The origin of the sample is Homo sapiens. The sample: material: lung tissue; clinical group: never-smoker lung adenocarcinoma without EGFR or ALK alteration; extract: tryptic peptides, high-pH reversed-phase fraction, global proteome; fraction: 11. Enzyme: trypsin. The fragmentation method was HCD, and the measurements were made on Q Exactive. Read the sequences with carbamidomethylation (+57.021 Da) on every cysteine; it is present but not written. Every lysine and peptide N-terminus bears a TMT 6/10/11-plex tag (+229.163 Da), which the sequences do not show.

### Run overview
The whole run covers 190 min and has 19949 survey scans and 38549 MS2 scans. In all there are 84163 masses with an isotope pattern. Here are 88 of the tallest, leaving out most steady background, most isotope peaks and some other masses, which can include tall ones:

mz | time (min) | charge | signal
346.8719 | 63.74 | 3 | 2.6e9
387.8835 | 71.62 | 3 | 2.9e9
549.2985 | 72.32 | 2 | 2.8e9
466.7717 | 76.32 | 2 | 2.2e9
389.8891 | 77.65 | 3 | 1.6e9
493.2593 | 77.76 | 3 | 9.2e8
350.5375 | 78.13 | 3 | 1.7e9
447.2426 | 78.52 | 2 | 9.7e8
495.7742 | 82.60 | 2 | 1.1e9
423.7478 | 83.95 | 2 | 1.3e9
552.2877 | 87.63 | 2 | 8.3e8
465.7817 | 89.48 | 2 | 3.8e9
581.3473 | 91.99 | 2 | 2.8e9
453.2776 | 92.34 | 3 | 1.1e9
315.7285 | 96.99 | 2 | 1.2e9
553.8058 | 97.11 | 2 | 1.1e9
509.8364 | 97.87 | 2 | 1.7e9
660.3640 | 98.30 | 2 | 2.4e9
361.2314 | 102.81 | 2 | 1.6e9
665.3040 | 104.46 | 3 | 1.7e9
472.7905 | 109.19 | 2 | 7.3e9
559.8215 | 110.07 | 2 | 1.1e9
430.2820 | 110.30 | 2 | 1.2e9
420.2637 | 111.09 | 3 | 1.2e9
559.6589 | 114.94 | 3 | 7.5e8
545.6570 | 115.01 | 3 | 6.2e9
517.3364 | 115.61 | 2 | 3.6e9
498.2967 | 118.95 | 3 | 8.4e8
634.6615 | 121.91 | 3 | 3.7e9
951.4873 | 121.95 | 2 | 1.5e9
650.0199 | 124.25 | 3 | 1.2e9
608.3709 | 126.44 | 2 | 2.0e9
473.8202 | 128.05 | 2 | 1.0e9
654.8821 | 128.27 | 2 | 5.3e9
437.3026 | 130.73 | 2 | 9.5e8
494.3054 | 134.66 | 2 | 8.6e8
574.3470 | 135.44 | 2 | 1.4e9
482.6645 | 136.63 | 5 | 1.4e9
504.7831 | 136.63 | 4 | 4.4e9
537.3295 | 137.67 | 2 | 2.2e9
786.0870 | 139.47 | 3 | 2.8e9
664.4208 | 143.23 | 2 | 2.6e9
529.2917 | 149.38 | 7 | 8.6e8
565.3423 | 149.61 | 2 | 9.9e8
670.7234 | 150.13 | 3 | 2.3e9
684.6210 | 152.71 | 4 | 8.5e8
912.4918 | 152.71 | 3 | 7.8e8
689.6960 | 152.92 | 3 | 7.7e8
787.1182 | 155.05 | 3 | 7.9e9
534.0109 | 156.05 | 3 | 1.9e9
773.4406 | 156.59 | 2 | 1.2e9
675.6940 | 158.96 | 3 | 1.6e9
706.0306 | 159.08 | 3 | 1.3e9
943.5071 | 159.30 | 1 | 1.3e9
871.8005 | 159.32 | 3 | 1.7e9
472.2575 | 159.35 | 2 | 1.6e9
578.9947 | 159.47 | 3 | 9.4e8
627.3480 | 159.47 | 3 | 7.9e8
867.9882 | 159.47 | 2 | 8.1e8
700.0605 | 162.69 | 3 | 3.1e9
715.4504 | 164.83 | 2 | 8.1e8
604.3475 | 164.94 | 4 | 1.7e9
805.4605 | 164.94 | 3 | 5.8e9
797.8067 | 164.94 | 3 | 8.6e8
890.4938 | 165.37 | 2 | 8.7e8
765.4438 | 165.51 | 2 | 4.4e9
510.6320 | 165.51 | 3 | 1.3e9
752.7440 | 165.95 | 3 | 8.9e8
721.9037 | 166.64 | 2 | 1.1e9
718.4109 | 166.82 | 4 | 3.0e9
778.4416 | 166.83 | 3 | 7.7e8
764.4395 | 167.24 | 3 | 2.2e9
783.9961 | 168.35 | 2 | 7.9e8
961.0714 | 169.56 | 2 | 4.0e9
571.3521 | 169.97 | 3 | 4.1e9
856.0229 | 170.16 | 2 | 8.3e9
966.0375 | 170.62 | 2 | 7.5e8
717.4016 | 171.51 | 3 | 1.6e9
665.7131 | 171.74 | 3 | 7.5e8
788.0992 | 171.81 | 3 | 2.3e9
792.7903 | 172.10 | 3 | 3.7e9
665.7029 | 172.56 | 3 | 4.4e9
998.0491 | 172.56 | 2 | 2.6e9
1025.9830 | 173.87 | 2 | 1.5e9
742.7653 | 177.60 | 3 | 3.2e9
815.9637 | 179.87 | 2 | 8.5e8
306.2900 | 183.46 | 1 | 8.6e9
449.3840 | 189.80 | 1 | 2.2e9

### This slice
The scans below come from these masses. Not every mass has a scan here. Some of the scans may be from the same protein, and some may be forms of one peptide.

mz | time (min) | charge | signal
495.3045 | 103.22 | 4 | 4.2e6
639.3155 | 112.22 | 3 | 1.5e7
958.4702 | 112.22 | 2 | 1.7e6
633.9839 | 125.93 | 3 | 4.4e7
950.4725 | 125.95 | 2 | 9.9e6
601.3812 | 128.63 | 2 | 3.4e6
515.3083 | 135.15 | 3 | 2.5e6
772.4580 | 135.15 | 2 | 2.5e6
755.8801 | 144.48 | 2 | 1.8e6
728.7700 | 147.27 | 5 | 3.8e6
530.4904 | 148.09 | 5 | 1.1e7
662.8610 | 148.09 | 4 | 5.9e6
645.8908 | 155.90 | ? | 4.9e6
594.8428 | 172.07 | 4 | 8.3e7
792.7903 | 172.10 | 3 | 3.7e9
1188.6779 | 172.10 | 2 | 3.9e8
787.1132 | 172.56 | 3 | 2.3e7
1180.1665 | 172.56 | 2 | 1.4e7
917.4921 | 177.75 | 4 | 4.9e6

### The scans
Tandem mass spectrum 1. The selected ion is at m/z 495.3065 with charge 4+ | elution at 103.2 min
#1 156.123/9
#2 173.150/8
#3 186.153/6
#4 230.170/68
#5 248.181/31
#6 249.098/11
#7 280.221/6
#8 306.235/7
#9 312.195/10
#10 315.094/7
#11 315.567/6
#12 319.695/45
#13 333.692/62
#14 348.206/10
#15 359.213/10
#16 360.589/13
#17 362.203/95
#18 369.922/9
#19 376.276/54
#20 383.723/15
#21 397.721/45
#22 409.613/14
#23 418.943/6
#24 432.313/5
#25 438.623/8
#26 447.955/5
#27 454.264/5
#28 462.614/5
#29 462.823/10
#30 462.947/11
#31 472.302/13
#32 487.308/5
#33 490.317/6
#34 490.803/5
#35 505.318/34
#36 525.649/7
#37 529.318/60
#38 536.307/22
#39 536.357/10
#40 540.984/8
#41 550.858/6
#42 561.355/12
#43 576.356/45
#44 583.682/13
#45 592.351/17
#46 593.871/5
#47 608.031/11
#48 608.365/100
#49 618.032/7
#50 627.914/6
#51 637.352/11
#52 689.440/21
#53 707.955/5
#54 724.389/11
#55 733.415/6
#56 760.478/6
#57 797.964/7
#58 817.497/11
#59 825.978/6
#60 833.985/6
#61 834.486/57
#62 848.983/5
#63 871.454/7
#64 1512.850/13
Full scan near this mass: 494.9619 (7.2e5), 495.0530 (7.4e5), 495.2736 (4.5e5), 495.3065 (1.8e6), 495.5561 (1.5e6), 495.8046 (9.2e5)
Matched peaks:
230.17,tag ion
315.57,b2³⁺
369.92,b3³⁺
376.28,y1
418.94,b4³⁺
447.96,b5³⁺
490.80,precursor-H2O⁴⁺
536.31,y2
627.91,b4²⁺
637.35,y3
724.39,y4
871.45,y5
Call: KKYFSTCK [0.90]
Source protein: Periostin (POSTN, Q15063)
Probable co-eluting peptide: ELGHGALAEK, charge 3, m/z 494.96; its peaks: y2 505.32, b3 529.32, y3 576.36, y4 689.44, y5 760.48, y6 817.50

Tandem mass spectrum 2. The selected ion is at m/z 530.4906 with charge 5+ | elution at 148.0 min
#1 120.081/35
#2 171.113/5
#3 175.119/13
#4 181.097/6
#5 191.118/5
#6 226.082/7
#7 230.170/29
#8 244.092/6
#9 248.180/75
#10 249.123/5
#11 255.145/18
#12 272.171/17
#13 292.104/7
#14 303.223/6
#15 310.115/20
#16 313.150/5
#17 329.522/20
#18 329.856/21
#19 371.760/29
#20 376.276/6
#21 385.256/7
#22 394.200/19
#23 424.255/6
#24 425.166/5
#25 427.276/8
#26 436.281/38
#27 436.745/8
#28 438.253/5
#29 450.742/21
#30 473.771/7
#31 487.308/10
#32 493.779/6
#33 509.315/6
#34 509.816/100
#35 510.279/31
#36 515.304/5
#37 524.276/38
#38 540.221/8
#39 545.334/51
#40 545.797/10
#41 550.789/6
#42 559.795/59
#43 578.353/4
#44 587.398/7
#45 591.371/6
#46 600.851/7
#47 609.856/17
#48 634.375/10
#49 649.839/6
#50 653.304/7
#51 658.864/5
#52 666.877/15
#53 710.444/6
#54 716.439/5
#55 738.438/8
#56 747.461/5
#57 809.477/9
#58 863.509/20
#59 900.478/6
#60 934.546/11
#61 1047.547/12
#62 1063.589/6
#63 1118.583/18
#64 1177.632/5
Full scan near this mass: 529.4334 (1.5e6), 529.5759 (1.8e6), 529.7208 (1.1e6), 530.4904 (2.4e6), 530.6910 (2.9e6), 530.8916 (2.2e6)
Matched peaks:
120.08,immonium F
175.12,y1
226.08,NE-H2O internal
230.17,tag ion
244.09,NE internal
249.12,FT internal
255.15,y2-NH3
272.17,y2
313.15,PTN internal
371.76,y4²⁺
385.26,y3
394.20,b5²⁺
427.28,y5-H2O²⁺
436.28,y5²⁺
450.74,b6²⁺
487.31,EK internal
509.82,y6²⁺
524.28,b7²⁺
545.33,y7²⁺
550.79,b8-H2O²⁺
559.80,b8²⁺
600.85,y8-H2O²⁺
609.86,y8²⁺
634.38,FEK internal
649.84,b10-H2O²⁺
666.88,y9²⁺
747.46,FEKL internal
900.48,b6
1047.55,b7
1118.58,b8
Call: DGHFTLFAPTNEAFEKLPR [0.99]
Source protein: Periostin (POSTN, Q15063)

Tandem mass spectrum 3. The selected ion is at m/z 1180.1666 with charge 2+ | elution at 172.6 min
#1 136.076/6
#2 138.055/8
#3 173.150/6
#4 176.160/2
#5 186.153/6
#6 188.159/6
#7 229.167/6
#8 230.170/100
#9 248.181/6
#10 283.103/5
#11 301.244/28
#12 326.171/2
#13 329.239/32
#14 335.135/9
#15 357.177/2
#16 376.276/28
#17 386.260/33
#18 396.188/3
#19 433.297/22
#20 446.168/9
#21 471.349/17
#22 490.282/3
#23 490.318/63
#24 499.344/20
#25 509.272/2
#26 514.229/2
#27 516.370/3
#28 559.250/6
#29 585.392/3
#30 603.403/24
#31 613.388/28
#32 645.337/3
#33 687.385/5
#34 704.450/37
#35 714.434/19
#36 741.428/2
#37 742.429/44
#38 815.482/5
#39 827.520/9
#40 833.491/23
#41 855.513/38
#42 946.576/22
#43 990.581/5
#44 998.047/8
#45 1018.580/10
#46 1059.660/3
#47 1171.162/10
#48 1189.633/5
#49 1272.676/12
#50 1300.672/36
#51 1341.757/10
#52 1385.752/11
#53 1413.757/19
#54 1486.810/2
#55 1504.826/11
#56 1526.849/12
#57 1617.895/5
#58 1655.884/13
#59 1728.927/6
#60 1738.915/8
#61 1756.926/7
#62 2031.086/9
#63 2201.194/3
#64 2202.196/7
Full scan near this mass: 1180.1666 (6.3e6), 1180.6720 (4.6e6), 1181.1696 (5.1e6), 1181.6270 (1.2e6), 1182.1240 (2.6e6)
Matched peaks:
136.08,immonium Y
230.17,tag ion
283.10,NGQ[-17.0265] internal
301.24,a1
329.24,b1
335.14,YNG internal
357.18,LNE internal
376.28,y1
386.26,b2
396.19,NGQ[-17.0265]I internal
433.30,y2
446.17,YNGQ[-17.0265] internal
471.35,a3
490.32,y3
499.34,b3
585.39,y4-H2O
603.40,y4
613.39,b4
704.45,y5
714.43,a5
742.43,b5
815.48,y6-H2O
827.52,a6
833.49,y6
855.51,b6
946.58,y7
990.58,a7
1018.58,b7
1059.66,y8
1171.16,precursor-H2O²⁺
1189.63,b9
1272.68,a10
1300.67,b10
1341.76,y11
1413.76,b11
1486.81,y12-H2O
1504.83,y12
1526.85,b12
1617.90,y13
1655.88,b13
1728.93,y14-H2O
1738.92,b14-H2O
1756.93,b14
2031.09,y17
Call: VGLNELYNGQ[-17.0265]ILETIGGK [0.85]
Source protein: Periostin (POSTN, Q15063)

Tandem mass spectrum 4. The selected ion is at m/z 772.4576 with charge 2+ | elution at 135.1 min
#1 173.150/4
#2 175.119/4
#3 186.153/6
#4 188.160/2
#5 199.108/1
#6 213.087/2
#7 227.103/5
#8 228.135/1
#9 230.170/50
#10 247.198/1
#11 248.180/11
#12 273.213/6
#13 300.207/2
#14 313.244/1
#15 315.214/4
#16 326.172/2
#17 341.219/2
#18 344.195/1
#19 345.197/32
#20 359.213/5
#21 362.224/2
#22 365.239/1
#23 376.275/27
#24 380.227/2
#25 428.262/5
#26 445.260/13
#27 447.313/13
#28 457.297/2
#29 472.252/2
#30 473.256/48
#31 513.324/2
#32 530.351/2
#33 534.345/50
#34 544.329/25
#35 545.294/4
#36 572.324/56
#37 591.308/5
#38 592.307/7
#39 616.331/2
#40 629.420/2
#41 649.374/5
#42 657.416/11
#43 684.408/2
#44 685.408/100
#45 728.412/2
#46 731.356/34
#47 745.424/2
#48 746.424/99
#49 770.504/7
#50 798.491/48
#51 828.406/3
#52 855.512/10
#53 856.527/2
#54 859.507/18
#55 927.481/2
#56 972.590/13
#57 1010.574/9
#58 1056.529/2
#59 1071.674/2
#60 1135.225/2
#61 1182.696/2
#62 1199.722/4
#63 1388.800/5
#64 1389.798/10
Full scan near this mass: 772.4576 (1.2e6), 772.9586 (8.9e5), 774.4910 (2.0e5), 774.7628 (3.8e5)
Matched peaks:
213.09,PD internal
228.14,QV internal
230.17,tag ion
326.17,IPD internal
341.22,QVL internal
345.20,b1
376.28,y1
445.26,a2
447.31,y2
473.26,b2
534.35,y3
544.33,a3
572.32,b3
649.37,y4
657.42,a4
685.41,b4
728.41,y5-H2O
746.42,y5
798.49,b5
859.51,y6
972.59,y7
1010.57,b7
1182.70,y9-NH3
1199.72,y9
Call: DQVLIPDSAK [0.99]
Source protein: Periostin (POSTN, Q15063)

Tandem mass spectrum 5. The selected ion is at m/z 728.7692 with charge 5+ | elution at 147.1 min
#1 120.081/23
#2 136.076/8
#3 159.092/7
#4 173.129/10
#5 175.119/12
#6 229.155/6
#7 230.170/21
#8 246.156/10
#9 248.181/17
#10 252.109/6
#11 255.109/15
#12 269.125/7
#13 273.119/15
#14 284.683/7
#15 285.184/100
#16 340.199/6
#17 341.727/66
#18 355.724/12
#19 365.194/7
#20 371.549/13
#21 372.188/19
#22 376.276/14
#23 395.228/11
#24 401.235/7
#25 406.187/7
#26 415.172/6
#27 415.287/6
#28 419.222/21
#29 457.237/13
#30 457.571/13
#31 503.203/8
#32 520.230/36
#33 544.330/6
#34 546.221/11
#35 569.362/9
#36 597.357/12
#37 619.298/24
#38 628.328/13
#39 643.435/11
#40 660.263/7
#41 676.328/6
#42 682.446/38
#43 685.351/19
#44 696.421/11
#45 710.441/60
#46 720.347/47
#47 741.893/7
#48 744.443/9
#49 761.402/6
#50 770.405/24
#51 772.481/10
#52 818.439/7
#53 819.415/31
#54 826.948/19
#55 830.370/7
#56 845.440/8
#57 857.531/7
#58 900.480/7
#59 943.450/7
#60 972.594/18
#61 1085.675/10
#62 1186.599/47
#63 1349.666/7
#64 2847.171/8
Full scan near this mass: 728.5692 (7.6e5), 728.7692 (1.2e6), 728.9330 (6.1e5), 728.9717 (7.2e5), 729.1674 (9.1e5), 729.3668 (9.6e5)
Matched peaks:
120.08,immonium F
136.08,immonium Y
175.12,y1
230.17,tag ion
246.16,y2
269.13,PNG internal
365.19,INH internal
401.24,b2
406.19,y3
415.17,NHY internal
503.20,y4-NH3
520.23,y4
597.36,b4-CH4SO
619.30,y5
710.44,b5-CH4SO
720.35,y6
819.42,y7
900.48,y8-H2O
1186.60,y11
1349.67,y12
Call: NGM[+15.9949]IIPSM[+15.9949]YNNLGLFINHYPNGVVTVNCAR [0.90]
Source protein: Periostin (POSTN, Q15063)

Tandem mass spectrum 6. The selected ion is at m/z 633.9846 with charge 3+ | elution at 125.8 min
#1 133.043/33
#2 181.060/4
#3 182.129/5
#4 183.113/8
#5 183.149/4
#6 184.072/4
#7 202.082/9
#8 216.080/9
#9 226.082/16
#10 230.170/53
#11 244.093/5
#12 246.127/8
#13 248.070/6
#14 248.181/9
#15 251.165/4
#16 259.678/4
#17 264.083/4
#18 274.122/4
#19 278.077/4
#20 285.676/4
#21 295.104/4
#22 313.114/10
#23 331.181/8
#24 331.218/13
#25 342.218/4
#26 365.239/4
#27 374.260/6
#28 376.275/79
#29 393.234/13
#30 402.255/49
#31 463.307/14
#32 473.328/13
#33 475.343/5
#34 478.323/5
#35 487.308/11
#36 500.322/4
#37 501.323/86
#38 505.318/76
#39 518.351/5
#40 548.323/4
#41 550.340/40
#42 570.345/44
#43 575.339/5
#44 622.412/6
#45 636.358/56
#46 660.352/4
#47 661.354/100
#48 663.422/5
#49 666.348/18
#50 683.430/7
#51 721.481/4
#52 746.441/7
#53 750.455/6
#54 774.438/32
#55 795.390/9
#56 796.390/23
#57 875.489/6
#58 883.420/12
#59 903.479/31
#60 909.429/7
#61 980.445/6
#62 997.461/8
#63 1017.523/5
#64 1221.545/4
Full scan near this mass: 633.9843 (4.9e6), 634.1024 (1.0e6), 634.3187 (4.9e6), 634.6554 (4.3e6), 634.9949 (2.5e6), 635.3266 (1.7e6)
Matched peaks:
133.04,immonium C(cam)
184.07,NS-H2O internal
202.08,NS internal
226.08,EN-H2O internal
230.17,tag ion
244.09,EN internal
246.13,CI-CO internal
248.07,SC internal
274.12,CI internal
331.22,b1
374.26,a2
376.28,y1
402.26,b2
473.33,a3
487.31,y2-H2O
501.32,b3
505.32,y2
636.36,y3
661.35,b4
746.44,a5
774.44,b5
796.39,y4
875.49,a6
883.42,y5
903.48,b6
980.45,y6-NH3
997.46,y6
1017.52,b7
Call: TAVCIENSCMEK [0.99]
Source protein: Periostin (POSTN, Q15063)
Probable co-eluting peptide: YICENQDSISSK, charge 3, m/z 634.66; its peaks: y2 463.31, y3 550.34, y4 663.42, b3 666.35, y5 750.46, b4 795.39, b5 909.43

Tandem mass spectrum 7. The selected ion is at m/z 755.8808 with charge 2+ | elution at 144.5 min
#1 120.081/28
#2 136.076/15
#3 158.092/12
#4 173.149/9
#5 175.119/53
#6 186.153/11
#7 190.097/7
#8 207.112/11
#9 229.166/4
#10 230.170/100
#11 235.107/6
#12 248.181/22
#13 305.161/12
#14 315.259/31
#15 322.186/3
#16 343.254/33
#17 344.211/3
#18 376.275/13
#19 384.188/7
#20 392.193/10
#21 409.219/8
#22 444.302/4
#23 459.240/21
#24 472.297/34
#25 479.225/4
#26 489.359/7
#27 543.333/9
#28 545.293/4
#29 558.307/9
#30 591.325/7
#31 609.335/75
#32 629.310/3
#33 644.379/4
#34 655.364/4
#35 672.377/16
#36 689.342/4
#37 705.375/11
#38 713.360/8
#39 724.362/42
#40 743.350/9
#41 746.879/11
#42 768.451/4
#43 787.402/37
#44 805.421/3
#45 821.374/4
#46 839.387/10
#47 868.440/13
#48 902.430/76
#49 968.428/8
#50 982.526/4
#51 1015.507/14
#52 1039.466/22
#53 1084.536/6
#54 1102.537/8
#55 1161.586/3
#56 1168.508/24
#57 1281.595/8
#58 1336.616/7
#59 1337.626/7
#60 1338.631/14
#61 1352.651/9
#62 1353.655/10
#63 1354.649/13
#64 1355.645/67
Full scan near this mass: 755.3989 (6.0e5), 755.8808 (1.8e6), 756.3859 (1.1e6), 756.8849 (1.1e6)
Matched peaks:
120.08,immonium F
158.09,y1-NH3
175.12,y1
207.11,SF-CO internal
230.17,tag ion
235.11,SF internal
305.16,y2-NH3
315.26,a1
322.19,y2
343.25,b1
392.19,y3-NH3
409.22,y3
444.30,a2
472.30,b2
479.23,y4-NH3
543.33,b3
591.33,y5-H2O
609.34,y5
644.38,a4
672.38,b4
724.36,y6
746.88,precursor-H2O²⁺
787.40,b5
821.37,y7-H2O
839.39,y7
902.43,b6
968.43,y8
1015.51,b7
1039.47,y9
1084.54,b8-H2O
1102.54,b8
1168.51,y10
Call: IEAEDDLSSFR [0.99]
Source protein: Periostin (POSTN, Q15063)

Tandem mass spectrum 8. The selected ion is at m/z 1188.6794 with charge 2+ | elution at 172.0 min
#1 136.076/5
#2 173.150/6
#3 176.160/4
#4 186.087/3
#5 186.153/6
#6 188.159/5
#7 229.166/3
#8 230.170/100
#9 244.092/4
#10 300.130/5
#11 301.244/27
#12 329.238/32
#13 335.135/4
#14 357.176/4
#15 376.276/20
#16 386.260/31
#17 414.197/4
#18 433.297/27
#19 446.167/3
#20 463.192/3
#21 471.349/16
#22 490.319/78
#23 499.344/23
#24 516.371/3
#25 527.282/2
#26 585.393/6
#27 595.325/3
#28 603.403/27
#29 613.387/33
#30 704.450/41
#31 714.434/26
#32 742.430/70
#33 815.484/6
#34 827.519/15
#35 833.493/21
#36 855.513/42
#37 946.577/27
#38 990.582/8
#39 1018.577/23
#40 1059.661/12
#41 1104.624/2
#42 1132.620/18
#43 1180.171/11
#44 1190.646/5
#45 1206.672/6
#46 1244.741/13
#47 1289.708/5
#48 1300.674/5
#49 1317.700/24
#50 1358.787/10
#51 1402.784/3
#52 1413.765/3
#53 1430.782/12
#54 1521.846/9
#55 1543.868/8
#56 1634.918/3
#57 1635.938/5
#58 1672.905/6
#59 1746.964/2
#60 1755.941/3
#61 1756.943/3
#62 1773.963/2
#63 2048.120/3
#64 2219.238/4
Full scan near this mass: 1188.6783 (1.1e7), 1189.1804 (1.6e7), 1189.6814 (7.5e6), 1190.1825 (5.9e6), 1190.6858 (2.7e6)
Against scan 3, the neutral mass is about 17.03 Da heavier. Recurring here: that scan's y1, y2, y3, y4, y5, y6, y7 and y8. Shifted by that mass: that scan's b10 to 1317.70, b11 to 1430.78, b12 to 1543.87, b13 to 1672.91, b14 to 1773.96.
Matched peaks:
136.08,immonium Y
186.09,GQ internal
230.17,tag ion
244.09,NE internal
300.13,NGQ internal
301.24,a1
329.24,b1
335.14,YNG internal
357.18,LNE internal
376.28,y1
386.26,b2
414.20,GLNE internal
433.30,y2
463.19,YNGQ internal
471.35,a3
490.32,y3
499.34,b3
585.39,y4-H2O
603.40,y4
613.39,b4
704.45,y5
714.43,a5
742.43,b5
815.48,y6-H2O
827.52,a6
833.49,y6
855.51,b6
946.58,y7
990.58,a7
1018.58,b7
1059.66,y8
1104.62,a8
1132.62,b8
1180.17,precursor-NH3²⁺
1244.74,y10
1289.71,a10
1300.67,b10-NH3
1317.70,b10
1358.79,y11
1402.78,a11
1413.77,b11-NH3
1430.78,b11
1521.85,y12
1543.87,b12
1634.92,y13
1672.91,b13
1755.94,b14-H2O
1756.94,b14-NH3
1773.96,b14
2048.12,y17
Call: VGLNELYNGQILETIGGK [0.99]
Source protein: Periostin (POSTN, Q15063)

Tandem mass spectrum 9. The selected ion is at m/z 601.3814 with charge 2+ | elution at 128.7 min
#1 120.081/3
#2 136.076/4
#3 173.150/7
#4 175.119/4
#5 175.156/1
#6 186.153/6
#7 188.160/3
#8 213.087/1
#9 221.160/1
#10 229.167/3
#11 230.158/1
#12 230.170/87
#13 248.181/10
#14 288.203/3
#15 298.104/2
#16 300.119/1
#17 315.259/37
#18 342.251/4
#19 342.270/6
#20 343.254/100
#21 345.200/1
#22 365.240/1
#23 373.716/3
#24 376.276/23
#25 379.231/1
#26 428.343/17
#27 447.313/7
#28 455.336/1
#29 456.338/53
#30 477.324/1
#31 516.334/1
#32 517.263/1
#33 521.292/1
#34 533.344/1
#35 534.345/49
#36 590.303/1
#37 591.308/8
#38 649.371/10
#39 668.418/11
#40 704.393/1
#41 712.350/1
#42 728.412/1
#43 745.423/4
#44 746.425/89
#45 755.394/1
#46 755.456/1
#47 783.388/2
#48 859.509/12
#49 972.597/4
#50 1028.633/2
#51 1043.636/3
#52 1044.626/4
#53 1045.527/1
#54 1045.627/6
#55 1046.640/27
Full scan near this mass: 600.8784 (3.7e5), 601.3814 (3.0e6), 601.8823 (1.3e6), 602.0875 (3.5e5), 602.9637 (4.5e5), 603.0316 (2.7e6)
Compared with scan 4, the neutral mass is about 342.15 Da lighter. The peaks in common include scan 4's y1, y2, y3, y4, y5 and y6. Shifted by that mass: scan 4's b4 to 343.25 (b1 here), b5 to 456.34 (b2 here), b7 to 668.42 (b4 here).
Matched peaks:
213.09,PD internal
230.17,tag ion
300.12,PDS internal
315.26,a1
343.25,b1
373.72,y5²⁺
376.28,y1
428.34,a2
447.31,y2
456.34,b2
516.33,y3-H2O
534.35,y3
649.37,y4
668.42,b4
728.41,y5-H2O
746.43,y5
755.46,b5
859.51,y6
Call: LIPDSAK [0.99]
Source protein: Periostin (POSTN, Q15063) (or a close relative)

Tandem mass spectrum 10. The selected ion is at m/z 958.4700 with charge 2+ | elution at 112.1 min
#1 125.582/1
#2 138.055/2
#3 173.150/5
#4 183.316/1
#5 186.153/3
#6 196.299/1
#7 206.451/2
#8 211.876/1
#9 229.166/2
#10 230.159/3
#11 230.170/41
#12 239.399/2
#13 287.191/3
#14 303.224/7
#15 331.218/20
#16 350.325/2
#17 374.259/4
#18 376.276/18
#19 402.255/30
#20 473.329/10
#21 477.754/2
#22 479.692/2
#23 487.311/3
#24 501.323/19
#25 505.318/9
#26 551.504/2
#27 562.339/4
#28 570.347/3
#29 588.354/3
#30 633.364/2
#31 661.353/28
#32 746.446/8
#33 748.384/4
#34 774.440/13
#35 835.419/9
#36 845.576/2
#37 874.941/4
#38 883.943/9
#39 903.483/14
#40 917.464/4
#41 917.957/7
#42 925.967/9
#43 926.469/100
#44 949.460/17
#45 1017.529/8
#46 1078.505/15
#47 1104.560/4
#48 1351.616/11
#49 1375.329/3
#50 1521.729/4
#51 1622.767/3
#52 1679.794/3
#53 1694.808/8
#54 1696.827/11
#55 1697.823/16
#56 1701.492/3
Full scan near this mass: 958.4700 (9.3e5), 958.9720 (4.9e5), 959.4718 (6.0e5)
Relative to scan 6, this peptide measures about 15.99 Da heavier. Shared peaks include that scan's b2, b3, b4, b5, b6, b7, y1 and y2.
Matched peaks:
230.17,tag ion
303.22,a1
331.22,b1
374.26,a2
376.28,y1
402.26,b2
473.33,a3
487.31,y2-H2O
501.32,b3
505.32,y2
588.35,y3-CH4SO
633.36,a4
661.35,b4
746.45,a5
748.38,y4-CH4SO
774.44,b5
835.42,y5-CH4SO
903.48,b6
926.47,precursor-CH4SO²⁺
949.46,precursor-H2O²⁺
1017.53,b7
1078.51,y7-CH4SO
1104.56,b8
1351.62,y9-CH4SO
1521.73,y11-CH4SO
Call: TAVCIENSCM[+15.9949]EK [0.99]
Source protein: Periostin (POSTN, Q15063)

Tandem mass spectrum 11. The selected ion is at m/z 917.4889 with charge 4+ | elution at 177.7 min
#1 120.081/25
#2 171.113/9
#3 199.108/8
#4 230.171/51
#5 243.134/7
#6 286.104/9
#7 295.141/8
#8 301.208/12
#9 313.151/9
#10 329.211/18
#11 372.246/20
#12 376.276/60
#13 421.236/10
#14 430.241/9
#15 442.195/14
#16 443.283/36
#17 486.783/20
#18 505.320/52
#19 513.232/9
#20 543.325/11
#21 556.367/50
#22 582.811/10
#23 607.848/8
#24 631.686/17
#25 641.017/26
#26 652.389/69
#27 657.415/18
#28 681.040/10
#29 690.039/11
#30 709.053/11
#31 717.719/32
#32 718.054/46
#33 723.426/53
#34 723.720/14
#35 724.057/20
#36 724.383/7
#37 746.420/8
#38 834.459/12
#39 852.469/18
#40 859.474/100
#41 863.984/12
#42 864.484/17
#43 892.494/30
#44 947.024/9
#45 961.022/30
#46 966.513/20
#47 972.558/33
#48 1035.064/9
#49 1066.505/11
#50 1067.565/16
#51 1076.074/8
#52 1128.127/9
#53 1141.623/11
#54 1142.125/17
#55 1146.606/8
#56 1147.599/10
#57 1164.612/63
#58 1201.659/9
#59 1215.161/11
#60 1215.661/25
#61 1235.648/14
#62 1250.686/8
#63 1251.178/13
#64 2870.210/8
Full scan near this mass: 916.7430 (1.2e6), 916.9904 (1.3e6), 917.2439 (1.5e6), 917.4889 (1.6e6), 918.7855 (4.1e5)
Matched peaks:
120.08,immonium F
171.11,LG internal
199.11,PT internal
230.17,tag ion
243.13,LE internal
295.14,PTN-H2O internal
301.21,b1
313.15,PTN internal
372.25,b2
376.28,y1
442.20,PTNE internal
443.28,b3
505.32,y2
513.23,PTNEA internal
556.37,b4
582.81,y8²⁺
641.02,b17³⁺
652.39,y3
657.42,b5
690.04,b18³⁺
723.43,y4
723.72,b19³⁺
724.06,b19³⁺ iso1
834.46,y5-H2O
852.47,y5
859.47,b7
863.98,b15²⁺
864.48,b15²⁺ iso1
892.49,b16²⁺
961.02,b17²⁺
966.51,y6
972.56,b8
1067.57,y7
1076.07,b19-H2O²⁺
1141.62,b20²⁺
1142.13,b20²⁺ iso1
1146.61,y8-H2O
1164.61,y8
1215.16,b21²⁺
1215.66,b21²⁺ iso1
1235.65,y9
1250.69,b22²⁺
1251.18,b22²⁺ iso1
Call: AAAITSDILEALGRDGHFTLFAPTNEAFEK at M+3 [0.99]
Source protein: Periostin (POSTN, Q15063)

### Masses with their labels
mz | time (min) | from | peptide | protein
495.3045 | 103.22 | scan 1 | KKYFSTCK | POSTN
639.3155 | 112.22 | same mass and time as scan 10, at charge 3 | TAVCIENSCM[+15.9949]EK | POSTN
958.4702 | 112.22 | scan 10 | TAVCIENSCM[+15.9949]EK | POSTN
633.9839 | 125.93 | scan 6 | TAVCIENSCMEK | POSTN
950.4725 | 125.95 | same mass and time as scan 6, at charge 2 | TAVCIENSCMEK | POSTN
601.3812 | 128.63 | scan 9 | LIPDSAK | POSTN (or a close relative)
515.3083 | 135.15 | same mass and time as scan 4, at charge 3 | DQVLIPDSAK | POSTN
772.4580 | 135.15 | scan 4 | DQVLIPDSAK | POSTN
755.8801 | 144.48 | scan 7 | IEAEDDLSSFR | POSTN
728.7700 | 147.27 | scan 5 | NGM[+15.9949]IIPSM[+15.9949]YNNLGLFINHYPNGVVTVNCAR | POSTN
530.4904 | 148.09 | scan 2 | DGHFTLFAPTNEAFEKLPR | POSTN
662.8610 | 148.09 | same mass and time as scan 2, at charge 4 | DGHFTLFAPTNEAFEKLPR | POSTN
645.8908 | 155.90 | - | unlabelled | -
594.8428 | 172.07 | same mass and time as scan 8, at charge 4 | VGLNELYNGQILETIGGK | POSTN
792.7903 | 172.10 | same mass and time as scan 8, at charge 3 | VGLNELYNGQILETIGGK | POSTN
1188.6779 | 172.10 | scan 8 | VGLNELYNGQILETIGGK | POSTN
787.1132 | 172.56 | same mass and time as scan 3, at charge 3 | VGLNELYNGQ[-17.0265]ILETIGGK | POSTN
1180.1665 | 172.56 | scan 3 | VGLNELYNGQ[-17.0265]ILETIGGK | POSTN
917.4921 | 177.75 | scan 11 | AAAITSDILEALGRDGHFTLFAPTNEAFEK at M+3 | POSTN

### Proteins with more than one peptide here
- Scans 1, 2, 3, 4, 5, 6, 7, 8, 9, 10 and 11: 9 peptides of Periostin (POSTN, Q15063). These scans cover residues 54-61, 181-210, 241-284, 362-371, 438-455 and 464-475 of its 836 residues. 1 of the peptides could also come from a close relative.